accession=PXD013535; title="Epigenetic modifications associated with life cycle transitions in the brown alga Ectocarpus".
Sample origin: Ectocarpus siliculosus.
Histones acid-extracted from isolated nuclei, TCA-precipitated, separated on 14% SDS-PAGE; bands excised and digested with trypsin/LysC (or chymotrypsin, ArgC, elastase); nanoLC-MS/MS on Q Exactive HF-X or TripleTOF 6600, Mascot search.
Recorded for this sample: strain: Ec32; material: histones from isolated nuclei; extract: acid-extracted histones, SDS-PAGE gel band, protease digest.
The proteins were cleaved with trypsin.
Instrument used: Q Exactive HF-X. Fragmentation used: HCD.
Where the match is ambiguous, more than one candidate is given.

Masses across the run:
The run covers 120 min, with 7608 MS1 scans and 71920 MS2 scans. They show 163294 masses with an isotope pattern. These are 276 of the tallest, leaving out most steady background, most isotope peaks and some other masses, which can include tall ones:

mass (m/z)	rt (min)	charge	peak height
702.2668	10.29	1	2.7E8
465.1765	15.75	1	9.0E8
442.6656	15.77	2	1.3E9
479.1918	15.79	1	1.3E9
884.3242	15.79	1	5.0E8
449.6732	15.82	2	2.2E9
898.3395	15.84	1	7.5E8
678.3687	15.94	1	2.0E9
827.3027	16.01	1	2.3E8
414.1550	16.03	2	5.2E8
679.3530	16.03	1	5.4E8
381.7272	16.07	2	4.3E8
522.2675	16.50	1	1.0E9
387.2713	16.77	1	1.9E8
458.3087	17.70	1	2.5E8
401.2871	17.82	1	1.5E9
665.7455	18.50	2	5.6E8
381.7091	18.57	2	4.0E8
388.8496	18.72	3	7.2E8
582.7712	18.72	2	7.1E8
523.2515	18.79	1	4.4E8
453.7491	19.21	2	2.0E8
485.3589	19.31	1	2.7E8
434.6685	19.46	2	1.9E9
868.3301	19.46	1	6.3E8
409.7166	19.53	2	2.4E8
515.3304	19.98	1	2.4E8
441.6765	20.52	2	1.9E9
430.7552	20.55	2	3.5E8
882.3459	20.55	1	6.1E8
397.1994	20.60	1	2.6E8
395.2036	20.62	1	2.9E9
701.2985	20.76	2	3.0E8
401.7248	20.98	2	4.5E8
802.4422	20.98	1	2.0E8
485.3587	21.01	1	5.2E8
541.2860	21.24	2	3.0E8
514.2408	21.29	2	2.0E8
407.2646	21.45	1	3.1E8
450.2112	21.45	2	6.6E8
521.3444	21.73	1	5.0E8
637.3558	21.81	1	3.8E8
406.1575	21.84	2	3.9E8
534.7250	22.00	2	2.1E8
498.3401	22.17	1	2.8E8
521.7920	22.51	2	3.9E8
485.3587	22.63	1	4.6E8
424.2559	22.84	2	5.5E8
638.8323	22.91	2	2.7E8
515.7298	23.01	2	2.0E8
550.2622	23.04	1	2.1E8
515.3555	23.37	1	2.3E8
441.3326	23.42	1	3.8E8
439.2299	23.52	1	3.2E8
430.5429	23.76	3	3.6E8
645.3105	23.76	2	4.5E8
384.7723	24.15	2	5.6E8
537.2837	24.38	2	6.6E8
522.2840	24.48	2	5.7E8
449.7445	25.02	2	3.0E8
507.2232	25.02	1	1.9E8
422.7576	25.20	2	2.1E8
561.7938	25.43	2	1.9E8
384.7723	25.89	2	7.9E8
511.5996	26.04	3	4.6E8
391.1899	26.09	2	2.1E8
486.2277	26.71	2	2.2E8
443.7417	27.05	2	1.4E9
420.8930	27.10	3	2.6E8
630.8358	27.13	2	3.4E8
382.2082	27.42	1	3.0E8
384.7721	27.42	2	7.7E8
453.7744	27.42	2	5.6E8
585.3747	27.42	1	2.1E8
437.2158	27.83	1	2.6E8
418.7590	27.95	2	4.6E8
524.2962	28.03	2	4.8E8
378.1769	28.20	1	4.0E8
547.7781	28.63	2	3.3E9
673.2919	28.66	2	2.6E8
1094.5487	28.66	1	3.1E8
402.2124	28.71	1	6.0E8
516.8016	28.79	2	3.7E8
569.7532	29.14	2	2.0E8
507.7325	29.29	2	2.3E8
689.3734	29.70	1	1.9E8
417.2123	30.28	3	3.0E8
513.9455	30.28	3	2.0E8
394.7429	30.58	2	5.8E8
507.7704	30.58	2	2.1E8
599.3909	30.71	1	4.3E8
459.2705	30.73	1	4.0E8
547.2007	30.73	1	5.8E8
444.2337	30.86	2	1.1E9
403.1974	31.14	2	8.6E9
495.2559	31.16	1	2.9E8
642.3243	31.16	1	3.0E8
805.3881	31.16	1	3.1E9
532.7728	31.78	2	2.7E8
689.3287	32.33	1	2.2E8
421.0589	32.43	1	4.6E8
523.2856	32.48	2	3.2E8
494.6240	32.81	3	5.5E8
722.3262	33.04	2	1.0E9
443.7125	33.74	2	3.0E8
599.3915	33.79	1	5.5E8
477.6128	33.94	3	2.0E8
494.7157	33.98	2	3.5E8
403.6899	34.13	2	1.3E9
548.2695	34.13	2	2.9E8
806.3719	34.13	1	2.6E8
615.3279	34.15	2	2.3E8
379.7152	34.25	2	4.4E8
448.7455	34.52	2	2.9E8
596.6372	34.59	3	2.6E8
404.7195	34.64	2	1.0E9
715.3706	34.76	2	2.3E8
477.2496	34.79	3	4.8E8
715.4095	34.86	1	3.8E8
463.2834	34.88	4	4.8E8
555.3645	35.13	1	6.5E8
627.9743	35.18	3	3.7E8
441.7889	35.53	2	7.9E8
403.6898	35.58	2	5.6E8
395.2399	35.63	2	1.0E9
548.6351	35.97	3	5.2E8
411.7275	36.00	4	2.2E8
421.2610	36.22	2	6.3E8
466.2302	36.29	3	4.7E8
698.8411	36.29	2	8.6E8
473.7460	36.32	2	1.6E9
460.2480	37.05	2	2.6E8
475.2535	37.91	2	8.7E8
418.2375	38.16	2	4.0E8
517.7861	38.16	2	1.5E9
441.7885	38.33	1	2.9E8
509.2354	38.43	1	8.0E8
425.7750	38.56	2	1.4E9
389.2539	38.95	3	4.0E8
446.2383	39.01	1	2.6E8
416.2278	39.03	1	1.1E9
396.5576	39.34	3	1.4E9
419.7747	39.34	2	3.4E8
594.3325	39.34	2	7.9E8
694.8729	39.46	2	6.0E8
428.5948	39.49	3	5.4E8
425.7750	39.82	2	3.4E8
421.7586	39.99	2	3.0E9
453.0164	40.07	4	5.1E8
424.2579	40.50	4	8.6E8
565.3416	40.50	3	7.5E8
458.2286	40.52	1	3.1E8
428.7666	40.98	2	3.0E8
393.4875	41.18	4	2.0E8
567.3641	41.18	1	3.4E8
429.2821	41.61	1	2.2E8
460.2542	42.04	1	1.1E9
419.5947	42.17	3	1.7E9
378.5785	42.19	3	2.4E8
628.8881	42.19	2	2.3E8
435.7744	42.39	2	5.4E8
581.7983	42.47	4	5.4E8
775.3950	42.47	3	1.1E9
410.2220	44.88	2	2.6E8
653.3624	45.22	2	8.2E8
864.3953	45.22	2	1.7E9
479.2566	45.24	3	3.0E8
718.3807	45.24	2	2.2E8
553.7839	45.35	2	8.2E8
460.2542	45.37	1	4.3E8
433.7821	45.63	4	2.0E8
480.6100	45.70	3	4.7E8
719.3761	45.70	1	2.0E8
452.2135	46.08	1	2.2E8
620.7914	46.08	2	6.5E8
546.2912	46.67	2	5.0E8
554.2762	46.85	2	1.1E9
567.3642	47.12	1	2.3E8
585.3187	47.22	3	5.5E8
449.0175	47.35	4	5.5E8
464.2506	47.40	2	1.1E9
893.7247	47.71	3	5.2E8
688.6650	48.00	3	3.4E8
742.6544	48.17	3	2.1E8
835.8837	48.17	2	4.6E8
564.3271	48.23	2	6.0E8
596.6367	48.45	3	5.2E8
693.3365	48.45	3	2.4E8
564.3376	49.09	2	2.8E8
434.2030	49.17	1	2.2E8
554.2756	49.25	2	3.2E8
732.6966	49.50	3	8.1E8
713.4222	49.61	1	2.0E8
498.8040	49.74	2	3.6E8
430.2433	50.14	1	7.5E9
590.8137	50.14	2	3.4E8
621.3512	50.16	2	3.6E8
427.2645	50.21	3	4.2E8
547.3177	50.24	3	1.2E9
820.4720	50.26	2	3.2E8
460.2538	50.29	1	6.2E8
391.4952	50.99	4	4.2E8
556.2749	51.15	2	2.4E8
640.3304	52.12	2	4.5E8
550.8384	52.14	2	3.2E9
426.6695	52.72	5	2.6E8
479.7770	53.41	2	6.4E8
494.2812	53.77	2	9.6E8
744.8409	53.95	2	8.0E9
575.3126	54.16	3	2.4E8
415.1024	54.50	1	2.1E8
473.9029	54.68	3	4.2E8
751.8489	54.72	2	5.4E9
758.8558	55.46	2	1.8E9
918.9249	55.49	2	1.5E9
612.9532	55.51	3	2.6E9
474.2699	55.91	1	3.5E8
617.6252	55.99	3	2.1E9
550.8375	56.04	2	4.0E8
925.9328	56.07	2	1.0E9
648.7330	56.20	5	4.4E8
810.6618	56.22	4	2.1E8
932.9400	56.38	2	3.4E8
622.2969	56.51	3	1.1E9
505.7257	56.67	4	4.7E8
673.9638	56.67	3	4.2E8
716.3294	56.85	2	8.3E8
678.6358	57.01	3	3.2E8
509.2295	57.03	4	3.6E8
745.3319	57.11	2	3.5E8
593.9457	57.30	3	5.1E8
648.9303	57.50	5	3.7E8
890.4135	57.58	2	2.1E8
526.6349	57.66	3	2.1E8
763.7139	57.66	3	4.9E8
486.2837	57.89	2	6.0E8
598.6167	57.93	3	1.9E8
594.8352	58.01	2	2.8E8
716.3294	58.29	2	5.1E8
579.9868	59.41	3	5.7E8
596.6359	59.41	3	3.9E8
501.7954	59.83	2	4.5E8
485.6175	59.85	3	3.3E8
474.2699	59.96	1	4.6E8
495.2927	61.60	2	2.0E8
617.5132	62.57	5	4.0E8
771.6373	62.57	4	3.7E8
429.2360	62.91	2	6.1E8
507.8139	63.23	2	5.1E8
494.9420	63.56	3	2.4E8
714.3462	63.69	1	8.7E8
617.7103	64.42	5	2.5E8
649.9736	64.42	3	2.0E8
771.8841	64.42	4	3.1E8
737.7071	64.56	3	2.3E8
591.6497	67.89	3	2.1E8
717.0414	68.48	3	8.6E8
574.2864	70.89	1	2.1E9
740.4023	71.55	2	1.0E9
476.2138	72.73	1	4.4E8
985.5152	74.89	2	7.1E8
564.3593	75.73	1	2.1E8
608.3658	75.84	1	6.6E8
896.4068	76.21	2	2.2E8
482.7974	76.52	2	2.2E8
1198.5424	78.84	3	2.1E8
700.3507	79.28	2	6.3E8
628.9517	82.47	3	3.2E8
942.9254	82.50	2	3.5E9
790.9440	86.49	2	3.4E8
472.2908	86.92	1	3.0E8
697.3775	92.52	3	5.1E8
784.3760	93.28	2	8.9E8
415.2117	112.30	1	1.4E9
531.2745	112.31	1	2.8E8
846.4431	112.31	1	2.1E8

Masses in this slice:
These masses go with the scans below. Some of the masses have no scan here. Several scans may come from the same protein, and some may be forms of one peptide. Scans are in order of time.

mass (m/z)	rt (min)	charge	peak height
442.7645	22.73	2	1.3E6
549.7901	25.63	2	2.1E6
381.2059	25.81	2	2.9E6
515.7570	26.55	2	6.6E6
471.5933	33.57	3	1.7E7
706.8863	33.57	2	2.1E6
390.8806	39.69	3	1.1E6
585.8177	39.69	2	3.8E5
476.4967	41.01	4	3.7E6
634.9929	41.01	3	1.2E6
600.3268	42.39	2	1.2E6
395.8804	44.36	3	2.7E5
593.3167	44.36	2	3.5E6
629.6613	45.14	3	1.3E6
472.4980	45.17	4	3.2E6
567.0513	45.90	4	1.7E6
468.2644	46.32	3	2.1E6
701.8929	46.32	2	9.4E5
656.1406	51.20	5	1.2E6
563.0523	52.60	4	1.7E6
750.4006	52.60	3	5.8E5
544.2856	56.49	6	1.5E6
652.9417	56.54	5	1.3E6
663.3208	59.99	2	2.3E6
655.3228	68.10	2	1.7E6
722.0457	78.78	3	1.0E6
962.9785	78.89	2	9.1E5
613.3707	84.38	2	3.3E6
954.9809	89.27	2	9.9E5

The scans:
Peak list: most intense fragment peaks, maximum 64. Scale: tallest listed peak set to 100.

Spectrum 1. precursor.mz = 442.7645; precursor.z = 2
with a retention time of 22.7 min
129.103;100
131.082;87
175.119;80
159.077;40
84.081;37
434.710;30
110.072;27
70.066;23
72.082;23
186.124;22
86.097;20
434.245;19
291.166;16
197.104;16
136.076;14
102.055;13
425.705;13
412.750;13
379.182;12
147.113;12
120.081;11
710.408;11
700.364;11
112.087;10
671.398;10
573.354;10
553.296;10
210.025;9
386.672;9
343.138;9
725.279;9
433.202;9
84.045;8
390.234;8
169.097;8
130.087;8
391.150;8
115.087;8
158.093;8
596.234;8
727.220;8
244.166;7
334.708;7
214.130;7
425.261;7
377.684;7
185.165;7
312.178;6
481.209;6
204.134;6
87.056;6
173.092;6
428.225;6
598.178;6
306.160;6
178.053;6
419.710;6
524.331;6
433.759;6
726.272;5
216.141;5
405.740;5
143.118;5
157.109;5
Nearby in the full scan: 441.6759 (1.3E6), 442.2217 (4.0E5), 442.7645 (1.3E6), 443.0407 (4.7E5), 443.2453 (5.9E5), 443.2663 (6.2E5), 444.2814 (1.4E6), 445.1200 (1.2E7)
Fragment assignments:
y(1) +R: 175.119
y(2) +H: 312.178
y(3) +L: 425.261
y(4) +V: 524.331
y(5) +F: 671.398
b(2) +GR: 214.130
b(5) +FVL: 573.354
b(6) +H: 710.408
y(1)-18: 157.109
y(1)-17: 158.093
y(6)-17^2: 405.740
b(2)-17: 197.104
parent-18^2: 433.759
immonium V: 72.082
immonium L/I: 86.097
immonium H: 110.072
immonium R-17: 112.087
immonium F: 120.081
Leading candidate: GRFVLHR
Confidence: 99%
Alternatives: none
Source protein: 40S ribosomal protein S4 (Esi_0162_0045, D7FLZ5)

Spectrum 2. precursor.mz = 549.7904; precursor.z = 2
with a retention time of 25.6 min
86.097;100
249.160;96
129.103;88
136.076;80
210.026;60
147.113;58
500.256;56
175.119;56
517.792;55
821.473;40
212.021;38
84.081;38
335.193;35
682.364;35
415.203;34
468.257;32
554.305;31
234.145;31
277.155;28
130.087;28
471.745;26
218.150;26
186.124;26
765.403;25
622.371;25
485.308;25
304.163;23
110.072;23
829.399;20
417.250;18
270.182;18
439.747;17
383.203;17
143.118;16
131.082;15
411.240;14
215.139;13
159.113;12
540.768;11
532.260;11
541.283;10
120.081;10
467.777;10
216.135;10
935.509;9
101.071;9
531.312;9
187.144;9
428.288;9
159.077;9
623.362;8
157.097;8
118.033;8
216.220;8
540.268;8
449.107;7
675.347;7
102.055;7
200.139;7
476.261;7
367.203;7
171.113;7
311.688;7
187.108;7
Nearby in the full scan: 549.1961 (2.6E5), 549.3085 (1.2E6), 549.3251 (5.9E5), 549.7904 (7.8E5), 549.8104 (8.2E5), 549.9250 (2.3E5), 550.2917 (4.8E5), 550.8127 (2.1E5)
Fragment assignments:
y(1) +R: 175.119
y(2) +E: 304.163
y(3) +I: 417.250
y(4) +H: 554.305
y(5) +Q: 682.364
y(6) +M(ox): 829.399
y(6)^2: 415.203
y(7)^2 +I: 471.745
y(8)^2 +G: 500.256
b(2) +VG: 157.097
b(3) +I: 270.182
y(6)-64: 765.403
y(6)-64^2: 383.203
y(7)-64^2: 439.747
y(8)-64: 935.509
y(8)-64^2: 468.257
a(2): 129.103
parent-64^2: 517.792
immonium L/I: 86.097
immonium Q: 101.071
immonium E: 102.055
immonium H: 110.072
Leading candidate: VGIM(ox)QHIER
Confidence: 99%
Alternatives: none
Source protein: 40S ribosomal protein S4 (Esi_0162_0045, D7FLZ5)

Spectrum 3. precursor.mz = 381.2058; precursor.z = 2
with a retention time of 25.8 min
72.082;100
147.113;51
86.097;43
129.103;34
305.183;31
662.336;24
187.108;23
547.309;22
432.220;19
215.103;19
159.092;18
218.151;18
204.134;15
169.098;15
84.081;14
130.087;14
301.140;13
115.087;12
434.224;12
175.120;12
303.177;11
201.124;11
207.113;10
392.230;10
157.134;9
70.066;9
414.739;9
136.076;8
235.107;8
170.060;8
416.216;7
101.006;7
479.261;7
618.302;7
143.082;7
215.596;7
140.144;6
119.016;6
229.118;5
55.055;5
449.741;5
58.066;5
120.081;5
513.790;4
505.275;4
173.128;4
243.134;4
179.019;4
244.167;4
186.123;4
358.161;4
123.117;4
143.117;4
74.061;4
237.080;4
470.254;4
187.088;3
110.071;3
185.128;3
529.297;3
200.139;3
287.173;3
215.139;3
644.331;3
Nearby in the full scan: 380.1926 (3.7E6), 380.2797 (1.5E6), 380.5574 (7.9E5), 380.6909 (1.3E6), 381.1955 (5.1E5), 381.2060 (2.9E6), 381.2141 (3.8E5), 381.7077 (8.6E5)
Fragment assignments:
y(1) +K: 147.113
y(2) +G: 204.134
y(3) +T: 305.183
y(4) +E: 434.224
y(5) +L: 547.309
y(6) +D: 662.336
b(2) +VD: 215.103
y(1)-18: 129.103
y(1)-17: 130.087
y(2)-18: 186.123
y(3)-18: 287.173
y(4)-18: 416.216
y(5)-18: 529.297
y(6)-18: 644.331
a(2): 187.108
internal DL-28: 201.124
internal LE-28: 215.139
internal DL: 229.118
internal LE: 243.134
internal DLE: 358.161
immonium V: 72.082
immonium T: 74.061
immonium K-17: 84.081
immonium L/I: 86.097
Leading candidate: VDLETGK
Confidence: 99%
Alternatives: none
Source protein: 40S ribosomal protein S4 (Esi_0162_0045, D7FLZ5)

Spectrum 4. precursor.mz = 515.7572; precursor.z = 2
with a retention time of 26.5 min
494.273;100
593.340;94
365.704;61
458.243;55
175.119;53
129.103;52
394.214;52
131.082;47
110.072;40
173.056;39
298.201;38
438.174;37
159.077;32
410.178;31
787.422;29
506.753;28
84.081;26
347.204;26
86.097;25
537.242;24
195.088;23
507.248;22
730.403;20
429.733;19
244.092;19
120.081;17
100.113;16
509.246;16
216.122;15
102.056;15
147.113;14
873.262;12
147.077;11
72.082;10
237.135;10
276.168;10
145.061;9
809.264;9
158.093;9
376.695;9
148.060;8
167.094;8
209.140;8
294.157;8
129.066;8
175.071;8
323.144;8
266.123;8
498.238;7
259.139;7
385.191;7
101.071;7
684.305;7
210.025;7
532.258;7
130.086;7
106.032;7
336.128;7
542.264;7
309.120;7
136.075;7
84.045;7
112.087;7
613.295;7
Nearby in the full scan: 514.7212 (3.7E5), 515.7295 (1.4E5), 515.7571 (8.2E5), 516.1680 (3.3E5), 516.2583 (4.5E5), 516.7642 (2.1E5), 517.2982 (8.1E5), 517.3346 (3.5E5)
Fragment assignments:
y(1) +R: 175.119
y(2) +T: 276.168
y(3) +A: 347.204
y(4) +F: 494.273
y(5) +V: 593.340
y(6) +H: 730.403
y(6)^2: 365.704
y(7) +G: 787.422
y(7)^2: 394.214
y(8)^2 +A: 429.733
y(9)^2 +G: 458.243
b(2) +DG: 173.056
b(3) +A: 244.092
b(5) +GH: 438.174
b(6) +V: 537.242
b(7) +F: 684.305
y(1)-17: 158.093
y(2)-17: 259.139
a(2): 145.061
a(5): 410.178
a(6): 509.246
parent-18^2: 506.753
parent-17^2: 507.248
internal GA-28: 101.071
internal GA: 129.066
internal GH-28: 167.094
internal GH: 195.088
internal HV-28: 209.140
internal HV: 237.135
internal AGH: 266.123
internal GHV: 294.157
internal GAGH: 323.144
immonium V: 72.082
immonium H: 110.072
immonium R-17: 112.087
immonium F: 120.081
Leading candidate: DGAGHVFATR
Confidence: 99%
Alternatives: none
Source protein: 40S ribosomal protein S4 (Esi_0162_0045, D7FLZ5)

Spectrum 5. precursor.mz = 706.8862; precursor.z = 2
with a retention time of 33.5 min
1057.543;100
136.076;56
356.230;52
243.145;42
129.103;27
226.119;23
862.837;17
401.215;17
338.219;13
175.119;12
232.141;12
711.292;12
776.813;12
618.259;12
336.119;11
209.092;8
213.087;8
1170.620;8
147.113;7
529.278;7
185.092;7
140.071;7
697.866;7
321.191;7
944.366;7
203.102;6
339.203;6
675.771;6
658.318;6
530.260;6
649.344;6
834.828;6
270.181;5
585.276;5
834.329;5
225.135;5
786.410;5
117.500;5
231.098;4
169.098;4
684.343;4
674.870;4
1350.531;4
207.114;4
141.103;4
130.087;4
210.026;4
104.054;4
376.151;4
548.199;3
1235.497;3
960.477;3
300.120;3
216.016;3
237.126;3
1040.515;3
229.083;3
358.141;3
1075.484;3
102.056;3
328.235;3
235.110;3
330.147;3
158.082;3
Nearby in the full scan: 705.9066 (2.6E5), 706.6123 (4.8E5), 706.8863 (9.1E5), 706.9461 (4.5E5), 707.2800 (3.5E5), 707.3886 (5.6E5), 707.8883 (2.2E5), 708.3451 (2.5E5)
Fragment assignments:
y(1) +R: 175.119
y(2) +G: 232.141
y(5) +THD: 585.276
y(6) +V: 684.343
y(9) +PYL: 1057.543
y(9)^2: 529.278
y(10) +I: 1170.620
b(2) +NK: 243.145
b(3) +I: 356.230
y(9)-17: 1040.515
b(2)-18: 225.135
b(2)-17: 226.119
b(3)-18: 338.219
b(3)-17: 339.203
a(3): 328.235
immonium Y: 136.076
Leading candidate: NKIPYLVTHDGR
Confidence: 99%
Alternatives: none
Source protein: 40S ribosomal protein S4 (Esi_0162_0045, D7FLZ5)

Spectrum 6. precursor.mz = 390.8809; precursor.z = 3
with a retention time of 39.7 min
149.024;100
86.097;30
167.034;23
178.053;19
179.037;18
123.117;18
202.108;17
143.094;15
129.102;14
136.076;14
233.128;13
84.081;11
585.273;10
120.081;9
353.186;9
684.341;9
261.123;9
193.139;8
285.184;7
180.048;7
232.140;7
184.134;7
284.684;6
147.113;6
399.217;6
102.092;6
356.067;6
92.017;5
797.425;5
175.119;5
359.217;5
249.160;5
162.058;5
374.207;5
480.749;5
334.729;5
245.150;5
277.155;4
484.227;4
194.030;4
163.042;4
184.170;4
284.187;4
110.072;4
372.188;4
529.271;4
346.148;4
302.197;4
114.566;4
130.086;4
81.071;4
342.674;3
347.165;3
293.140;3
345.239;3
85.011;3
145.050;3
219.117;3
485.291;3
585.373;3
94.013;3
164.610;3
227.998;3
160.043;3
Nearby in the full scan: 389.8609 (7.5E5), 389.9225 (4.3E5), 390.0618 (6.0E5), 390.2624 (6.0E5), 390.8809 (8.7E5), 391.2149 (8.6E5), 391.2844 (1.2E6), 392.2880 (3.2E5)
Relative to scan 5, the neutral mass is about 242.14 Da lighter. Shared peaks include that scan's y(1), y(2), y(5), y(6) and y(9)^2.
Fragment assignments:
y(1) +R: 175.119
y(2) +G: 232.140
y(3) +D: 347.165
y(4) +H: 484.227
y(5) +T: 585.273
y(5)^2: 293.140
y(6) +V: 684.341
y(6)^2: 342.674
y(7) +L: 797.425
y(7)^2: 399.217
y(8)^2 +Y: 480.749
y(9)^2 +P: 529.271
y(9)^3: 353.186
b(3) +IPY: 374.207
immonium L/I: 86.097
immonium H: 110.072
immonium Y: 136.076
Leading candidate: IPYLVTHDGR
Confidence: 99%
Alternatives: none
Source protein: 40S ribosomal protein S4 (Esi_0162_0045, D7FLZ5)

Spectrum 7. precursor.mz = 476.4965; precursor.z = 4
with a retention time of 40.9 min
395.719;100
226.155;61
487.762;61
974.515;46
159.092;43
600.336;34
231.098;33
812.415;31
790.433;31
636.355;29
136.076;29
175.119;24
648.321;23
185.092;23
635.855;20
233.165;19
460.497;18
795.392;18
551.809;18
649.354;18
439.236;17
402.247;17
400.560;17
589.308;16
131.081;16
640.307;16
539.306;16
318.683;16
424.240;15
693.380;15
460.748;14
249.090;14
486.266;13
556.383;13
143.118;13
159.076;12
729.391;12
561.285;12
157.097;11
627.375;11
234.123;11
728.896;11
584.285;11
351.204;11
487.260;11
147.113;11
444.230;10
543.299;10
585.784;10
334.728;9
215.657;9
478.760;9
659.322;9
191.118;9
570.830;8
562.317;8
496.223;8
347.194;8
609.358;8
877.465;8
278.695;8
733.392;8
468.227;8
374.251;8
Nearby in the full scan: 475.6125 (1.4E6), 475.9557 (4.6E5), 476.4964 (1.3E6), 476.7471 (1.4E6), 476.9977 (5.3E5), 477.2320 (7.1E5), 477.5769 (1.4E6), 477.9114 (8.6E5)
Fragment assignments:
y(1) +R: 175.119
y(3) +LN: 402.247
y(4) +H: 539.306
y(5) +P: 636.355
y(5)^2: 318.683
y(6) +G: 693.380
y(6)^2: 347.194
y(7) +P: 790.433
y(7)^2: 395.719
y(8) +S: 877.465
y(8)^2: 439.236
y(9) +P: 974.515
y(9)^2: 487.762
y(10)^2 +K: 551.809
y(11)^2 +P: 600.336
y(11)^3: 400.560
y(12)^2 +A: 635.855
y(12)^3: 424.240
y(13)^2 +W: 728.896
y(13)^3: 486.266
y(9)-18^2: 478.760
y(10)-17^2: 543.299
b(6)-64: 640.307
a(2): 249.090
parent-64^4: 460.497
internal PS-28: 157.097
internal PS: 185.092
internal PK: 226.155
immonium W: 159.092
parent-64^4 13C: 460.748
y(13)^2 13C: 729.391
Leading candidate: M(ox)EGIWAPKPSPGPHLNR
Confidence: 99%
Alternatives: none
Source protein: 40S ribosomal protein S4 (Esi_0162_0045, D7FLZ5)

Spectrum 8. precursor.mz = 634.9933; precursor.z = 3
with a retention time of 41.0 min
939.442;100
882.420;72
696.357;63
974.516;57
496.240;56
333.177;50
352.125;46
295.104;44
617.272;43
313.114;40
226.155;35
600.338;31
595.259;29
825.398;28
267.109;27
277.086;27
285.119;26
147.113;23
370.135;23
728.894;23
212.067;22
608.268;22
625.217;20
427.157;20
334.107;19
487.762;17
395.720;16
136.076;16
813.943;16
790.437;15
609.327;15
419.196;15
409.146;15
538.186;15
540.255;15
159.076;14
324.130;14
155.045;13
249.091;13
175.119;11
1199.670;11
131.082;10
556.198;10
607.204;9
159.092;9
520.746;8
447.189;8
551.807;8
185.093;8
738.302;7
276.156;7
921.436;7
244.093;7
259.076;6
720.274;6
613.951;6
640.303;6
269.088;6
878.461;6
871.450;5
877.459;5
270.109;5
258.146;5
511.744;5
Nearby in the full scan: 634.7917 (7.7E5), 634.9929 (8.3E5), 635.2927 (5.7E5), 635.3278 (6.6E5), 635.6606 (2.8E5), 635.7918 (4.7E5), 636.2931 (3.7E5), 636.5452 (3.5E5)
The same neutral mass as scan 7, in a different charge state and at about the same time. Shared peaks include scan 7's y(7), y(7)^2, y(8), y(9), y(9)^2, y(10)^2, y(11)^2 and y(13)^2.
Fragment assignments:
y(1) +R: 175.119
y(7): 790.437
y(7)^2: 395.720
y(8) +S: 877.459
y(9) +P: 974.516
y(9)^2: 487.762
y(10)^2 +K: 551.807
y(11) +P: 1199.670
y(11)^2: 600.338
y(13)^2 +WA: 728.894
y(15)^2 +GI: 813.943
y(16)^2 +E: 878.461
b(2) +M(ox)E: 277.086
b(3) +G: 334.107
b(4) +I: 447.189
b(2)-18: 259.076
b(3)-64: 270.109
a(2): 249.091
a(4): 419.196
immonium W: 159.092
Leading candidate: M(ox)EGIWAPKPSPGPHLNR
Confidence: 99%
Alternatives: none
Source protein: 40S ribosomal protein S4 (Esi_0162_0045, D7FLZ5)

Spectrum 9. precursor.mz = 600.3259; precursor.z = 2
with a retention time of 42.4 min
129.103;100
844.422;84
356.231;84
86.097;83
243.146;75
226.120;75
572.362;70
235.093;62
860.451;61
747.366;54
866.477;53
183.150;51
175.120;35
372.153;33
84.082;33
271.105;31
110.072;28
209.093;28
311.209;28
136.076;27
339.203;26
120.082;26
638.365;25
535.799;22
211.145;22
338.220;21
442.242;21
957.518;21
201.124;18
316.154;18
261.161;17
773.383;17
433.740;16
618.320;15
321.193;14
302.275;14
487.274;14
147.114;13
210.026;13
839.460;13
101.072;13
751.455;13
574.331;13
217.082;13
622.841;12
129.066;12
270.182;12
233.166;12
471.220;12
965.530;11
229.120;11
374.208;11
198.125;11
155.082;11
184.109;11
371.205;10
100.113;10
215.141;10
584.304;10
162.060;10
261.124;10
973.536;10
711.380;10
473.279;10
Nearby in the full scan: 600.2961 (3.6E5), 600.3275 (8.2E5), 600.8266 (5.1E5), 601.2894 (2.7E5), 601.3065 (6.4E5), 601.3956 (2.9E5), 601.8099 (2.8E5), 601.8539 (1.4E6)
Compared with scan 5, the neutral mass is about 213.12 Da lighter. Recurring here: scan 5's b(2) and b(3). Shifted by that mass: scan 5's y(5) to 372.153 (y(3) here), y(6) to 471.220 (y(4) here), y(9) to 844.422 (y(7) here), y(10) to 957.518 (y(8) here).
Fragment assignments:
y(2) +HD: 271.105
y(3) +T: 372.153
y(4) +V: 471.220
y(5) +L: 584.304
y(6) +Y: 747.366
y(7) +P: 844.422
y(8) +I: 957.518
b(2) +NK: 243.146
b(3) +I: 356.231
b(2)-17: 226.120
b(3)-18: 338.220
b(3)-17: 339.203
internal IPY: 374.208
internal PYLV: 473.279
internal PYLVTH: 711.380
immonium K-17: 84.082
immonium L/I: 86.097
immonium H: 110.072
immonium Y: 136.076
Leading candidate: NKIPYLVTHD
Confidence: 99%
Alternatives: none
Source protein: 40S ribosomal protein S4 (Esi_0162_0045, D7FLZ5)

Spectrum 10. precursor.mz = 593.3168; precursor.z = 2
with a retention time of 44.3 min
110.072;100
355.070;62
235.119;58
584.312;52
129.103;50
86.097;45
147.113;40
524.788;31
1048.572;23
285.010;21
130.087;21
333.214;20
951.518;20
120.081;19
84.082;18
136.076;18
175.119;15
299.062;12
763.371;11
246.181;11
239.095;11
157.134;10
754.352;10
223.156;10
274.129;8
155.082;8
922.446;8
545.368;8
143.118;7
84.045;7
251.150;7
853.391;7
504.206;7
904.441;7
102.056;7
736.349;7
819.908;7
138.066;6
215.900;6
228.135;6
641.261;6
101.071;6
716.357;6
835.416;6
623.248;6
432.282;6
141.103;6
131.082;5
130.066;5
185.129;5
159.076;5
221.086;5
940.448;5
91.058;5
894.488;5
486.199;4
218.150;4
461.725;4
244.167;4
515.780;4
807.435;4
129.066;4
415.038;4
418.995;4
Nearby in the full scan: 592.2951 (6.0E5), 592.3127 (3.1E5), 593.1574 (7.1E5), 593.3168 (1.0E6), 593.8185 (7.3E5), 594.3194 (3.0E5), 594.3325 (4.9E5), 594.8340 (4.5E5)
Fragment assignments:
y(1) +K: 147.113
y(2) +V: 246.181
y(3) +S: 333.214
y(4) +V: 432.282
y(5) +I: 545.368
y(8) +SFD: 894.488
y(9) +G: 951.518
y(10) +P: 1048.572
y(10)^2: 524.788
b(2) +HP: 235.119
b(6): 641.261
b(7) +I: 754.352
b(9) +VS: 940.448
y(1)-18: 129.103
y(1)-17: 130.087
y(10)-18^2: 515.780
b(3)-18: 274.129
b(7)-18: 736.349
b(8)-18: 835.416
b(9)-18: 922.446
b(9)-18^2: 461.725
parent-18^2: 584.312
internal PG: 155.082
internal PGSFD: 504.206
immonium K-17: 84.082
immonium L/I: 86.097
immonium H: 110.072
immonium F: 120.081
Leading candidate: HPGSFDIVSVK
Confidence: 99%
Alternatives: none
Source protein: 40S ribosomal protein S4 (Esi_0162_0045, D7FLZ5)

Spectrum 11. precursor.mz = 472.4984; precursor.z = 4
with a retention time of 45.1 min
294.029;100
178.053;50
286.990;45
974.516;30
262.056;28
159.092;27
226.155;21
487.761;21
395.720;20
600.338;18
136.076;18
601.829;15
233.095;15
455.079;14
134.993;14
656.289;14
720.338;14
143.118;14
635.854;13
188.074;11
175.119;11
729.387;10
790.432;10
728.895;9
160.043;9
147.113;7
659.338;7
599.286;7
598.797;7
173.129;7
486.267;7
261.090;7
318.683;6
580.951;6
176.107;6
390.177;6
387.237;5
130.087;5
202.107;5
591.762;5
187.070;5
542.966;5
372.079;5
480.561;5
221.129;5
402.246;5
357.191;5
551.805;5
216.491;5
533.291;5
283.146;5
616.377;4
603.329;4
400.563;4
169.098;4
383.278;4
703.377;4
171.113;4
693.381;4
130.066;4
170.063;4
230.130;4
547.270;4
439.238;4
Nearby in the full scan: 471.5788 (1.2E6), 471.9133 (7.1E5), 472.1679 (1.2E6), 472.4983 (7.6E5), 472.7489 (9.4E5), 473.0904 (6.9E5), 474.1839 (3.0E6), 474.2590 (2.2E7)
Compared with scan 7, this peptide measures about 15.99 Da lighter. The peaks in common include that scan's y(9), y(9)^2, y(10)^2, y(11)^2, y(11)^3, y(12)^2, y(13)^2 and y(13)^3.
Fragment assignments:
y(1) +R: 175.119
y(3) +LN: 402.246
y(5)^2 +PH: 318.683
y(6) +G: 693.381
y(7) +P: 790.432
y(7)^2: 395.720
y(8)^2 +S: 439.238
y(9) +P: 974.516
y(9)^2: 487.761
y(10)^2 +K: 551.805
y(11)^2 +P: 600.338
y(11)^3: 400.563
y(12)^2 +A: 635.854
y(13)^2 +W: 728.895
y(13)^3: 486.267
y(15)^3 +GI: 542.966
b(2) +ME: 261.090
a(2): 233.095
internal GIW: 357.191
immonium W: 159.092
Leading candidate: MEGIWAPKPSPGPHLNR
Confidence: 99%
Alternatives: none
Source protein: 40S ribosomal protein S4 (Esi_0162_0045, D7FLZ5)

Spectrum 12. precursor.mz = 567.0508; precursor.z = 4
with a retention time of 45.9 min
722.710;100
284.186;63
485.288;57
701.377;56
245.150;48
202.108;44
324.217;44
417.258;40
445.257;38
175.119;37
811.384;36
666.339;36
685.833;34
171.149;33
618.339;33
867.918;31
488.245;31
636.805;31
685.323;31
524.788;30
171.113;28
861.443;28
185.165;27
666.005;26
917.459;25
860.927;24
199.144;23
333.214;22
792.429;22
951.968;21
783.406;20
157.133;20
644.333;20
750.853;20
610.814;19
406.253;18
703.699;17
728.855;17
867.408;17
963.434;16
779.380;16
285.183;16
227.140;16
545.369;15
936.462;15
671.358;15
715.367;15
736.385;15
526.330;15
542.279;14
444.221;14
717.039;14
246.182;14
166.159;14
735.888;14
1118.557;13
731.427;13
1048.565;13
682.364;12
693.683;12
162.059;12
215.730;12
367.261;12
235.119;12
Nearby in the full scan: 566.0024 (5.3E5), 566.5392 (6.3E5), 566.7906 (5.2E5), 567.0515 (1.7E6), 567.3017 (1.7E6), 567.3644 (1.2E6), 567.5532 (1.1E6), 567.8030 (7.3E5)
Compared with scan 10, this peptide measures about 1079.56 Da heavier. Shared peaks include scan 10's y(2), y(3), y(5), y(10) and y(10)^2.
Fragment assignments:
y(2) +VK: 246.182
y(3) +S: 333.214
y(5) +IV: 545.369
y(10): 1048.565
y(10)^2: 524.788
y(12)^2 +RH: 671.358
y(13)^2 +E: 735.888
y(14)^2 +I: 792.429
y(17)^3 +M(ox)QH: 666.005
y(18)^3 +I: 703.699
y(19)^3 +G: 722.710
b(15)^2: 860.927
b(16)^2 +I: 917.459
b(6)-64: 618.339
y(17)^3 13C: 666.339
y(13)^2 13C: 736.385
Leading candidate: VGIM(ox)QHIERHPGSFDIVSVK
Confidence: 99%
Alternatives: none
Source protein: 40S ribosomal protein S4 (Esi_0162_0045, D7FLZ5)

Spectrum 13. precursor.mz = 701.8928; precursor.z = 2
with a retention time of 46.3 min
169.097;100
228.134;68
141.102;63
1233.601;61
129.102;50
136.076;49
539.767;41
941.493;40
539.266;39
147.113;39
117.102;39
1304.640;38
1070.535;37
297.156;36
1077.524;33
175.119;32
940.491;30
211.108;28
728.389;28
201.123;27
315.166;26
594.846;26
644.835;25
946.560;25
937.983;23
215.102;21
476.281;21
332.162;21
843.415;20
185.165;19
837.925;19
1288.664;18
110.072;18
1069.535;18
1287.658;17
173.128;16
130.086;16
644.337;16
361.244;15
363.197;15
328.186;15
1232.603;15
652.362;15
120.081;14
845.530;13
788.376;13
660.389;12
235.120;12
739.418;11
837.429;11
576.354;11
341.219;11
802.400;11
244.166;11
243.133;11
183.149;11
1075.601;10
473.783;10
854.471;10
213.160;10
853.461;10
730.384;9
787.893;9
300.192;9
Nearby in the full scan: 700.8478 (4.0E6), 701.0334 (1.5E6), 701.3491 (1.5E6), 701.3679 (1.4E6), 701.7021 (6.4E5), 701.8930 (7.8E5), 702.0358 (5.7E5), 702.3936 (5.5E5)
Relative to scan 3, this peptide measures about 641.37 Da heavier. Shared peaks include scan 3's b(2) and y(1). Moved by the same mass: that scan's y(3) to 946.560 (y(9) here), y(4) to 1075.601 (y(10) here).
Fragment assignments:
y(1) +K: 147.113
y(3) +TI: 361.244
y(6) +AID: 660.389
y(9) +TGK: 946.560
y(9)^2: 473.783
y(10) +E: 1075.601
y(11)^2 +L: 594.846
y(12)^2 +D: 652.362
b(2) +VD: 215.102
b(3) +L: 328.186
y(1)-18: 129.102
y(1)-17: 130.086
b(7)-18^2: 363.197
a(3): 300.192
Leading candidate: VDLETGKAIDTIK
Confidence: 99%
Alternatives: none
Source protein: 40S ribosomal protein S4 (Esi_0162_0045, D7FLZ5)

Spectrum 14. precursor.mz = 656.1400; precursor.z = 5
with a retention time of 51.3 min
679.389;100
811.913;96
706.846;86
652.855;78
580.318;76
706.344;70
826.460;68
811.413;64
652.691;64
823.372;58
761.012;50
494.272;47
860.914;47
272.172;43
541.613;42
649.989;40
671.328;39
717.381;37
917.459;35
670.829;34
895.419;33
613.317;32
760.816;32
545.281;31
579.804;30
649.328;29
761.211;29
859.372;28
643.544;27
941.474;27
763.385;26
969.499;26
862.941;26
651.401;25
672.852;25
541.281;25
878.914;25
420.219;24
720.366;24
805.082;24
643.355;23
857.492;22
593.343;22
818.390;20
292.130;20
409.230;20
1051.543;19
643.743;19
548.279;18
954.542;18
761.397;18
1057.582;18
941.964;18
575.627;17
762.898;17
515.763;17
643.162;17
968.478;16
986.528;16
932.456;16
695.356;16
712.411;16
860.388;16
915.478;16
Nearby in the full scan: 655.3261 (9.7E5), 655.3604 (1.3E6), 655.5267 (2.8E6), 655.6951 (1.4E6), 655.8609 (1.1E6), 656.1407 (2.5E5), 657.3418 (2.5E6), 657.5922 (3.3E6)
Fragment assignments:
y(4): 494.272
y(5) +V: 593.343
y(9): 915.478
y(10)^2 +D: 515.763
y(11)^2 +K: 579.804
y(13)^2 +SV: 672.852
b(5): 545.281
b(15)^2: 860.914
b(16)^2 +I: 917.459
b(11)-17^2: 649.328
b(19)-17^2: 1051.543
Leading candidate: VGIM(ox)QHIERHPGSFDIVSVKDGAGHVFATR
Confidence: 90%
Alternatives: none
Source protein: 40S ribosomal protein S4 (Esi_0162_0045, D7FLZ5)

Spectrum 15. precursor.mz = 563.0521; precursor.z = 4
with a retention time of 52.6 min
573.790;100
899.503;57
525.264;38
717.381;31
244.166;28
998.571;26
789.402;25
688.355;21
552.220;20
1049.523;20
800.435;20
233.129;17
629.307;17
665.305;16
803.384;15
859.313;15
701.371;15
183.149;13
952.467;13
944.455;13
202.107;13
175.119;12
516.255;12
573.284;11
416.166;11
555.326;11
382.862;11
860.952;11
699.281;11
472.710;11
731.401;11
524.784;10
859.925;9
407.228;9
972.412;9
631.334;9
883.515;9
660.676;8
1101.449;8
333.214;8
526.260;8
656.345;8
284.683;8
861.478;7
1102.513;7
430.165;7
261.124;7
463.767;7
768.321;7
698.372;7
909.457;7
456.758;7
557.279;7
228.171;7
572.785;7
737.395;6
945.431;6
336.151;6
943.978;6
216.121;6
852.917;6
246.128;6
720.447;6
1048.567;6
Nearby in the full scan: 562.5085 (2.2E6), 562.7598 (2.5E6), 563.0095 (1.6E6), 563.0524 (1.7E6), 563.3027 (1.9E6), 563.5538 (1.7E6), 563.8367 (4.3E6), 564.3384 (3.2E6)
Against scan 12, the neutral mass is about 15.99 Da lighter. Recurring here: scan 12's y(3), y(10) and y(10)^2. Moved by the same mass, divided by the ion's charge: that scan's b(15)^2 to 852.917, b(16)^2 to 909.457, y(17)^3 to 660.676, y(18)^3 to 698.372, y(19)^3 to 717.381.
Fragment assignments:
y(3) +SVK: 333.214
y(10): 1048.567
y(10)^2: 524.784
y(15)^2: 860.952
y(17)^3 +MQ: 660.676
y(18)^3 +I: 698.372
y(19)^3 +G: 717.381
b(15)^2: 852.917
b(16)^2 +I: 909.457
Leading candidate: VGIMQHIERHPGSFDIVSVK
Confidence: 90%
Alternatives: none
Source protein: 40S ribosomal protein S4 (Esi_0162_0045, D7FLZ5)
Further peaks fit a co-eluting peptide: KVVVFFYPK (2+), giving b(2) 228.171, y(2) 244.166, y(3) 407.228, b(6) 720.447, y(6) 800.435, y(7) 899.503, y(8) 998.571

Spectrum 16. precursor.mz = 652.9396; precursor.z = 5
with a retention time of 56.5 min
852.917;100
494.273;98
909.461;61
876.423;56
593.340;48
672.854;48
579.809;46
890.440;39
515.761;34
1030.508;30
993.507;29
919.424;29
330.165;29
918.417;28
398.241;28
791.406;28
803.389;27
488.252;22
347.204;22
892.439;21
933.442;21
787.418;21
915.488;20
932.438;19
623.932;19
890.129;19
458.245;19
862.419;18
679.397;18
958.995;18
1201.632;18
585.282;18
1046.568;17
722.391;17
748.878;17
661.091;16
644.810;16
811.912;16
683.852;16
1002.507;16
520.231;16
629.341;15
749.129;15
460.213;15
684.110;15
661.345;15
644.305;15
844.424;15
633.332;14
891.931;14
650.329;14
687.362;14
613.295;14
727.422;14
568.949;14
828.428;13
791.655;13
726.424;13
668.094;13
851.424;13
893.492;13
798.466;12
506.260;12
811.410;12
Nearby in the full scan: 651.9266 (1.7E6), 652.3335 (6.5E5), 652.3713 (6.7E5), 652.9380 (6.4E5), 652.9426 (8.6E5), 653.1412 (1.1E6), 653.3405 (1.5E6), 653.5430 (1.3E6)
Compared with scan 14, the neutral mass is about 16.00 Da lighter. Recurring here: that scan's y(4), y(5), y(9), y(10)^2, y(11)^2 and y(13)^2. Moved by the same mass, divided by the ion's charge: scan 14's b(15)^2 to 852.917, b(16)^2 to 909.461.
Fragment assignments:
y(3) +ATR: 347.204
y(4) +F: 494.273
y(5) +V: 593.340
y(7) +GH: 787.418
y(9) +GA: 915.488
y(9)^2: 458.245
y(10) +D: 1030.508
y(10)^2: 515.761
y(11)^2 +K: 579.809
y(12)^2 +V: 629.341
y(13)^2 +S: 672.854
y(14)^2 +V: 722.391
y(20)^3: 687.362
b(10): 1201.632
b(15)^2: 852.917
b(15)^3: 568.949
b(16)^2 +I: 909.461
b(17)^2 +V: 958.995
b(18)^2 +S: 1002.507
b(24)^3: 844.424
b(25)^3 +H: 890.129
b(9)-18: 1046.568
b(18)-18^2: 993.507
Leading candidate: VGIMQHIERHPGSFDIVSVKDGAGHVFATR
Confidence: 90%
Alternatives: none
Source protein: 40S ribosomal protein S4 (Esi_0162_0045, D7FLZ5)

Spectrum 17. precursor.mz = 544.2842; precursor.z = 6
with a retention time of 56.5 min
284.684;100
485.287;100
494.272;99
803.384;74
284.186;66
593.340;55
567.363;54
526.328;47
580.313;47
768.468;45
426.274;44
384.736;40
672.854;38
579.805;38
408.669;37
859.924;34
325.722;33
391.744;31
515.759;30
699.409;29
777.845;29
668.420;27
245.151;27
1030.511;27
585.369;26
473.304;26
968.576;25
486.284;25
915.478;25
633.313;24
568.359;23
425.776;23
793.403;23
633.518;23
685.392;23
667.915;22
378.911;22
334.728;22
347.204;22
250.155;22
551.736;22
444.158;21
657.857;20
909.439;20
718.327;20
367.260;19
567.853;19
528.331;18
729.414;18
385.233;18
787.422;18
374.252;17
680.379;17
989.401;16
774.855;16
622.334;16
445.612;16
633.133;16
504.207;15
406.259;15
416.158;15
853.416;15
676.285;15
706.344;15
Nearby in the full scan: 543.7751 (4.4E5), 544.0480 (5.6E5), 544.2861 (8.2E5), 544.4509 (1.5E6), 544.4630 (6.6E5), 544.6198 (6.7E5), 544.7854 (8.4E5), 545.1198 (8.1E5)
Same neutral mass as scan 16, in a different charge state and at about the same time. Shared peaks include that scan's y(4), y(5), y(7), y(9), y(10), y(10)^2, y(11)^2 and y(13)^2.
Fragment assignments:
y(3) +ATR: 347.204
y(4) +F: 494.272
y(5) +V: 593.340
y(7) +GH: 787.422
y(9) +GA: 915.478
y(10) +D: 1030.511
y(10)^2: 515.759
y(11)^2 +K: 579.805
y(13)^2 +SV: 672.854
y(11)^2 13C: 580.313
Leading candidate: VGIMQHIERHPGSFDIVSVKDGAGHVFATR
Confidence: 90%
Alternatives: none
Source protein: 40S ribosomal protein S4 (Esi_0162_0045, D7FLZ5)

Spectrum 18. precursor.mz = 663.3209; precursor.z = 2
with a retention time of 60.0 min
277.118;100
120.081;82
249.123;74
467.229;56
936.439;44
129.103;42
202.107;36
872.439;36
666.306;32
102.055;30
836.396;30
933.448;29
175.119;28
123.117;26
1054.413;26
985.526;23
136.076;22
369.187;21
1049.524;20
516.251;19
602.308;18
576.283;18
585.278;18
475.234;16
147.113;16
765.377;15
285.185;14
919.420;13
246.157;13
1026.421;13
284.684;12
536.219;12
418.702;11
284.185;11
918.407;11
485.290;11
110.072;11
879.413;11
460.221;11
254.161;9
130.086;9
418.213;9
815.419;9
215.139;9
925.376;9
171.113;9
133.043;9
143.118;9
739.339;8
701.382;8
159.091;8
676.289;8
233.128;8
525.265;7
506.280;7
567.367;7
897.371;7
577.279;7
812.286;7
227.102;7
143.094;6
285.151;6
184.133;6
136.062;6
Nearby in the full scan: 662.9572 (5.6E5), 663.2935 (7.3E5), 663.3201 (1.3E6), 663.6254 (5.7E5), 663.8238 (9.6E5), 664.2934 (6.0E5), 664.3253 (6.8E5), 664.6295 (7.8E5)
Fragment assignments:
y(1) +R: 175.119
y(2) +A: 246.157
y(4) +M(ox)I: 506.280
y(5) +C(cam): 666.306
y(6) +V: 765.377
y(7) +N: 879.413
y(8) +G: 936.439
y(9) +I: 1049.524
y(9)^2: 525.265
b(2) +FE: 277.118
y(5)-64: 602.308
y(6)-64: 701.382
y(7)-64: 815.419
y(8)-64: 872.439
y(8)-17: 919.420
y(9)-64: 985.526
a(2): 249.123
immonium E: 102.055
immonium F: 120.081
immonium C(cam): 133.043
Leading candidate: FEIGNVC(cam)M(ox)IAR
Confidence: 99%
Alternatives: none
Source protein: 40S ribosomal protein S4 (Esi_0162_0045, D7FLZ5)

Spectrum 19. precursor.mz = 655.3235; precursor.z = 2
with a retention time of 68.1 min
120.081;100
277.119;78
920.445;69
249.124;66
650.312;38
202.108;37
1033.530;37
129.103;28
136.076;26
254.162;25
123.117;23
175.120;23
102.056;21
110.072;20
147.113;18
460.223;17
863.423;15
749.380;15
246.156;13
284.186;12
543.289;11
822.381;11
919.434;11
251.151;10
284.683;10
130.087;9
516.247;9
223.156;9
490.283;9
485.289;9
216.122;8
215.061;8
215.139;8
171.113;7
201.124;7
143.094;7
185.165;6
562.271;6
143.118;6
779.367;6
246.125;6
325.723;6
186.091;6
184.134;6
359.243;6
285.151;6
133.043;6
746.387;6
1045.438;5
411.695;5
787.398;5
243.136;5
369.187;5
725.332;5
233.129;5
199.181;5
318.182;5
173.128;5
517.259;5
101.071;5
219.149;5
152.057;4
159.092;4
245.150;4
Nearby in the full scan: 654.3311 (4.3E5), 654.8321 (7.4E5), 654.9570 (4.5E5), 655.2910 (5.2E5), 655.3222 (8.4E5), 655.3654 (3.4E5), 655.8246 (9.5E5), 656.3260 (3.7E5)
Compared with scan 18, the neutral mass is about 15.99 Da lighter. The peaks in common include scan 18's b(2), y(1) and y(2). Moved by the same mass: scan 18's y(4) to 490.283, y(5) to 650.312, y(6) to 749.380, y(7) to 863.423, y(8) to 920.445.
Fragment assignments:
y(1) +R: 175.120
y(2) +A: 246.156
y(3) +I: 359.243
y(4) +M: 490.283
y(5) +C(cam): 650.312
y(6) +V: 749.380
y(7) +N: 863.423
y(8) +G: 920.445
y(9) +I: 1033.530
b(2) +FE: 277.119
a(2): 249.124
internal IG-28: 143.118
internal IG: 171.113
internal EI-28: 215.139
internal EI: 243.136
immonium E: 102.056
immonium F: 120.081
immonium C(cam): 133.043
Leading candidate: FEIGNVC(cam)MIAR
Confidence: 99%
Alternatives: none
Source protein: 40S ribosomal protein S4 (Esi_0162_0045, D7FLZ5)

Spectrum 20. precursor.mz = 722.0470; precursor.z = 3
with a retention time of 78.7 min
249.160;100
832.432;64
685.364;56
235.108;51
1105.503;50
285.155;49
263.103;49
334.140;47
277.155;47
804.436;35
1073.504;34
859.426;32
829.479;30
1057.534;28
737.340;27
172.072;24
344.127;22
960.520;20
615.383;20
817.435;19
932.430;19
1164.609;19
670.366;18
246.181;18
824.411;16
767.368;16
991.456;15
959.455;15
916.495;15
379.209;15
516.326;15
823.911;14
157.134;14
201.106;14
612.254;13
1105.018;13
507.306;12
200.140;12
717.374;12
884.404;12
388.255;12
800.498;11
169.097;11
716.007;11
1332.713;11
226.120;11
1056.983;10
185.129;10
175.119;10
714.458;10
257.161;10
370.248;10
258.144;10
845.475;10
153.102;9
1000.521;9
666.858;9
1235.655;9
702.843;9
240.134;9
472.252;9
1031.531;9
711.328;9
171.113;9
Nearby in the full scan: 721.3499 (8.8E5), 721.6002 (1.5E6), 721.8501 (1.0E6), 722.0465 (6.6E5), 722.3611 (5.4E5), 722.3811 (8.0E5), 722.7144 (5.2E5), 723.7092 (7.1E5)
Fragment assignments:
y(3) +IQK: 388.255
y(5) +VQ: 615.383
y(6) +V: 714.458
y(7) +D: 829.479
y(8) +M: 960.520
y(10) +GF: 1164.609
y(11) +A: 1235.655
y(12)^2 +P: 666.858
b(4): 472.252
b(6) +VN: 685.364
b(7) +F: 832.432
b(9) +PA: 1000.521
y(2)-18: 257.161
y(2)-17: 258.144
y(3)-18: 370.248
a(7): 804.436
internal PAG: 226.120
Leading candidate: VRTDVNFPAGFMDVVQIQK
Confidence: 99%
Alternatives: none
Source protein: 40S ribosomal protein S4 (Esi_0162_0045, D7FLZ5)
Further peaks fit a co-eluting peptide: IYIGNLPMDVTEKDM(ox)DDVFYKFGR (4+), giving y(1) 175.119, b(2) 277.155, y(3) 379.209, y(4) 507.306, y(5) 670.366, y(6) 817.435, y(8) 1031.531

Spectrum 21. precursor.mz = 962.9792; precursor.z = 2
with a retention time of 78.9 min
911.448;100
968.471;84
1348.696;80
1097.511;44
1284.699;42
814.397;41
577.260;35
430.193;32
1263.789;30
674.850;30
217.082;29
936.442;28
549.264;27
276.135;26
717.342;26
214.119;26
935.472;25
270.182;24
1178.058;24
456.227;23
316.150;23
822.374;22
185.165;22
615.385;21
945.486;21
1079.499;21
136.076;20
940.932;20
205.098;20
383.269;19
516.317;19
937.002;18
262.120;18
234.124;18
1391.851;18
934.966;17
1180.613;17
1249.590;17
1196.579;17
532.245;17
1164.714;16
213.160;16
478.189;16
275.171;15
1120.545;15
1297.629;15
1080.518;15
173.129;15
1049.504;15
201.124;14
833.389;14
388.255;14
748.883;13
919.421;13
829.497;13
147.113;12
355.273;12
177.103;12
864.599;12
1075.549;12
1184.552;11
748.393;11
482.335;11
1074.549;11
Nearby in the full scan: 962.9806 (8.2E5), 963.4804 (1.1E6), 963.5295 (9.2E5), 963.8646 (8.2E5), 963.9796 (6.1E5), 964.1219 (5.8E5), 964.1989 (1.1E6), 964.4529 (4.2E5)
Fragment assignments:
y(1) +K: 147.113
y(2) +Q: 275.171
y(3) +I: 388.255
y(4) +Q: 516.317
y(5) +V: 615.385
y(10): 1180.613
y(12) +PA: 1348.696
y(12)^2: 674.850
y(13)^2 +F: 748.393
b(2) +TD: 217.082
b(3) +V: 316.150
b(4) +N: 430.193
b(5) +F: 577.260
y(12)-64: 1284.699
a(5): 549.264
internal AGF: 276.135
Leading candidate: TDVNFPAGFM(ox)DVVQIQK
Confidence: 99%
Alternatives: none
Source protein: 40S ribosomal protein S4 (Esi_0162_0045, D7FLZ5)
Further peaks fit a co-eluting peptide: VLGLVLLRGENVQSLTVEGPPPAEDTGK (3+), giving b(2) 213.160, b(3) 270.182, b(5) 482.335, y(7) 717.342, y(8) 814.397, b(8) 864.599, y(9) 911.448, y(10) 968.471, y(11) 1097.511, b(11) 1164.714, y(12) 1196.579, y(13) 1297.629

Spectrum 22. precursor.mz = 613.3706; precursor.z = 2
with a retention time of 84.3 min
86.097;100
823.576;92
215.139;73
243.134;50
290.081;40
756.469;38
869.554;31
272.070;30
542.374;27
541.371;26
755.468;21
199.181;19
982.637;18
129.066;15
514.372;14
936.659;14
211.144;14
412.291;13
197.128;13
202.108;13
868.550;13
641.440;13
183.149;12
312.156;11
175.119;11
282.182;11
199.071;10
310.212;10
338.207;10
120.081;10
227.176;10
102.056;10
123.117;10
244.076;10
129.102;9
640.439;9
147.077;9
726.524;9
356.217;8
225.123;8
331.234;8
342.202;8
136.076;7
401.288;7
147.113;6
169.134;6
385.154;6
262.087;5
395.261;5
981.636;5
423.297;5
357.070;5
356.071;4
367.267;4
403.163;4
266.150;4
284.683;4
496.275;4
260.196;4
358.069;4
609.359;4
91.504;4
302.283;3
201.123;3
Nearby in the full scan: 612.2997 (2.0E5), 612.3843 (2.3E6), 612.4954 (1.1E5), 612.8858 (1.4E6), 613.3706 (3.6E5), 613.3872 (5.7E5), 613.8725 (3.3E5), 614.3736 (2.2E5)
Fragment assignments:
y(1) +R: 175.119
y(3) +II: 401.288
y(4) +I: 514.372
y(6) +LV: 726.524
y(7) +P: 823.576
y(7)^2: 412.291
y(8) +L: 936.659
b(2) +EC(cam): 290.081
b(3) +L: 403.163
b(2)-18: 272.070
b(3)-18: 385.154
a(1): 102.056
a(2): 262.087
internal PLV: 310.212
internal LPLV: 423.297
immonium L/I: 86.097
Leading candidate: EC(cam)LPLVIIIR
Confidence: 99%
Alternatives: none
Source protein: 40S ribosomal protein S4 (Esi_0162_0045, D7FLZ5)
Further peaks fit a co-eluting peptide: EIIIDVPLALK (2+), giving y(1) 147.113, b(2) 243.134, y(2) 260.196, y(3) 331.234, b(3) 356.217, y(5) 541.371, y(6) 640.439, y(7) 755.468, y(8) 868.550, y(9) 981.636

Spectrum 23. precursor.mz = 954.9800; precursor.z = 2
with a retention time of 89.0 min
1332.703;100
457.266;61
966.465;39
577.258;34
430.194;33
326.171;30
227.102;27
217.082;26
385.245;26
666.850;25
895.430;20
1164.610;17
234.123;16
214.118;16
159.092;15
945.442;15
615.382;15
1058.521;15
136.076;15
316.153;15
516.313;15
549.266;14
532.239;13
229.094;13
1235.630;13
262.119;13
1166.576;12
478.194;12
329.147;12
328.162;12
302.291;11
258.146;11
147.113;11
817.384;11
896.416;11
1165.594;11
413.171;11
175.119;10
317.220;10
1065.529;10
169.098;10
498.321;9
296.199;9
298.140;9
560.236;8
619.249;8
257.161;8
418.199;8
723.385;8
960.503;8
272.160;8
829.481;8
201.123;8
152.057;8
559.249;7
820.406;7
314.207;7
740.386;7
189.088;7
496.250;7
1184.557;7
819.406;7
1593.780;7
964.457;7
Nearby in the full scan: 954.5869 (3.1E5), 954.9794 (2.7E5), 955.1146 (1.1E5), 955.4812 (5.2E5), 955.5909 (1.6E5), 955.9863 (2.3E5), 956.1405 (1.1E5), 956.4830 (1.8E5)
Compared with scan 21, this peptide measures about 16.00 Da lighter. Shared peaks include scan 21's b(2), b(3), b(4), b(5), y(1), y(4) and y(5). Moved by the same mass, divided by the ion's charge: that scan's y(10) to 1164.610, y(12) to 1332.703, y(12)^2 to 666.850, y(13)^2 to 740.386.
Fragment assignments:
y(1) +K: 147.113
y(4) +QIQ: 516.313
y(5) +V: 615.382
y(7) +DV: 829.481
y(8) +M: 960.503
y(10) +GF: 1164.610
y(11) +A: 1235.630
y(12) +P: 1332.703
y(12)^2: 666.850
y(13)^2 +F: 740.386
b(2) +TD: 217.082
b(3) +V: 316.153
b(4) +N: 430.194
b(5) +F: 577.258
y(2)-18: 257.161
y(2)-17: 258.146
b(3)-18: 298.140
b(4)-17: 413.171
b(5)-18: 559.249
b(5)-17: 560.236
a(2): 189.088
a(5): 549.266
internal DVN: 329.147
Leading candidate: TDVNFPAGFMDVVQIQK
Confidence: 99%
Alternatives: none
Source protein: 40S ribosomal protein S4 (Esi_0162_0045, D7FLZ5)

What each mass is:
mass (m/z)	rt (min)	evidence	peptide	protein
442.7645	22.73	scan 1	GRFVLHR	40S ribosomal protein S4 (D7FLZ5)
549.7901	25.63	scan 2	VGIM(ox)QHIER	40S ribosomal protein S4 (D7FLZ5)
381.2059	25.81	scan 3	VDLETGK	40S ribosomal protein S4 (D7FLZ5)
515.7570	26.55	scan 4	DGAGHVFATR	40S ribosomal protein S4 (D7FLZ5)
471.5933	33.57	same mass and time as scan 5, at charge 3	NKIPYLVTHDGR	40S ribosomal protein S4 (D7FLZ5)
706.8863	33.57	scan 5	NKIPYLVTHDGR	40S ribosomal protein S4 (D7FLZ5)
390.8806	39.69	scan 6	IPYLVTHDGR	40S ribosomal protein S4 (D7FLZ5)
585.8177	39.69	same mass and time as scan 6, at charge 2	IPYLVTHDGR	40S ribosomal protein S4 (D7FLZ5)
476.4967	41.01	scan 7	M(ox)EGIWAPKPSPGPHLNR	40S ribosomal protein S4 (D7FLZ5)
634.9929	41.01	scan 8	M(ox)EGIWAPKPSPGPHLNR	40S ribosomal protein S4 (D7FLZ5)
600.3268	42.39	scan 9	NKIPYLVTHD	40S ribosomal protein S4 (D7FLZ5)
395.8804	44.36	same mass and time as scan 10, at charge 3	HPGSFDIVSVK	40S ribosomal protein S4 (D7FLZ5)
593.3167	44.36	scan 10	HPGSFDIVSVK	40S ribosomal protein S4 (D7FLZ5)
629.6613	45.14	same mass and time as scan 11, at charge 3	MEGIWAPKPSPGPHLNR	40S ribosomal protein S4 (D7FLZ5)
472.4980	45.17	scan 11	MEGIWAPKPSPGPHLNR	40S ribosomal protein S4 (D7FLZ5)
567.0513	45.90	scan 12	VGIM(ox)QHIERHPGSFDIVSVK	40S ribosomal protein S4 (D7FLZ5)
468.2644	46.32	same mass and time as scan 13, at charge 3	VDLETGKAIDTIK	40S ribosomal protein S4 (D7FLZ5)
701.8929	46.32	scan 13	VDLETGKAIDTIK	40S ribosomal protein S4 (D7FLZ5)
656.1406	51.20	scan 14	VGIM(ox)QHIERHPGSFDIVSVKDGAGHVFATR	40S ribosomal protein S4 (D7FLZ5)
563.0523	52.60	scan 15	VGIMQHIERHPGSFDIVSVK	40S ribosomal protein S4 (D7FLZ5)
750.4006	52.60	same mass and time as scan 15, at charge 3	VGIMQHIERHPGSFDIVSVK	40S ribosomal protein S4 (D7FLZ5)
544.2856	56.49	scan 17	VGIMQHIERHPGSFDIVSVKDGAGHVFATR	40S ribosomal protein S4 (D7FLZ5)
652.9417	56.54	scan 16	VGIMQHIERHPGSFDIVSVKDGAGHVFATR	40S ribosomal protein S4 (D7FLZ5)
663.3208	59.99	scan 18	FEIGNVC(cam)M(ox)IAR	40S ribosomal protein S4 (D7FLZ5)
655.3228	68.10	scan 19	FEIGNVC(cam)MIAR	40S ribosomal protein S4 (D7FLZ5)
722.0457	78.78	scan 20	VRTDVNFPAGFMDVVQIQK	40S ribosomal protein S4 (D7FLZ5)
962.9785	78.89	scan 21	TDVNFPAGFM(ox)DVVQIQK	40S ribosomal protein S4 (D7FLZ5)
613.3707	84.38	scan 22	EC(cam)LPLVIIIR	40S ribosomal protein S4 (D7FLZ5)
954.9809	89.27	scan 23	TDVNFPAGFMDVVQIQK	40S ribosomal protein S4 (D7FLZ5)

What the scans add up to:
- Scans 1, 2, 3, 4, 5, 6, 7, 8, 9, 10, 11, 12, 13, 14, 15, 16, 17, 18, 19, 20, 21, 22 and 23: 16 peptides of 40S ribosomal protein S4 (Esi_0162_0045, D7FLZ5). These scans cover residues 23-49, 76-94, 107-113, 134-145, 162-185 and 192-221 of its 262 residues.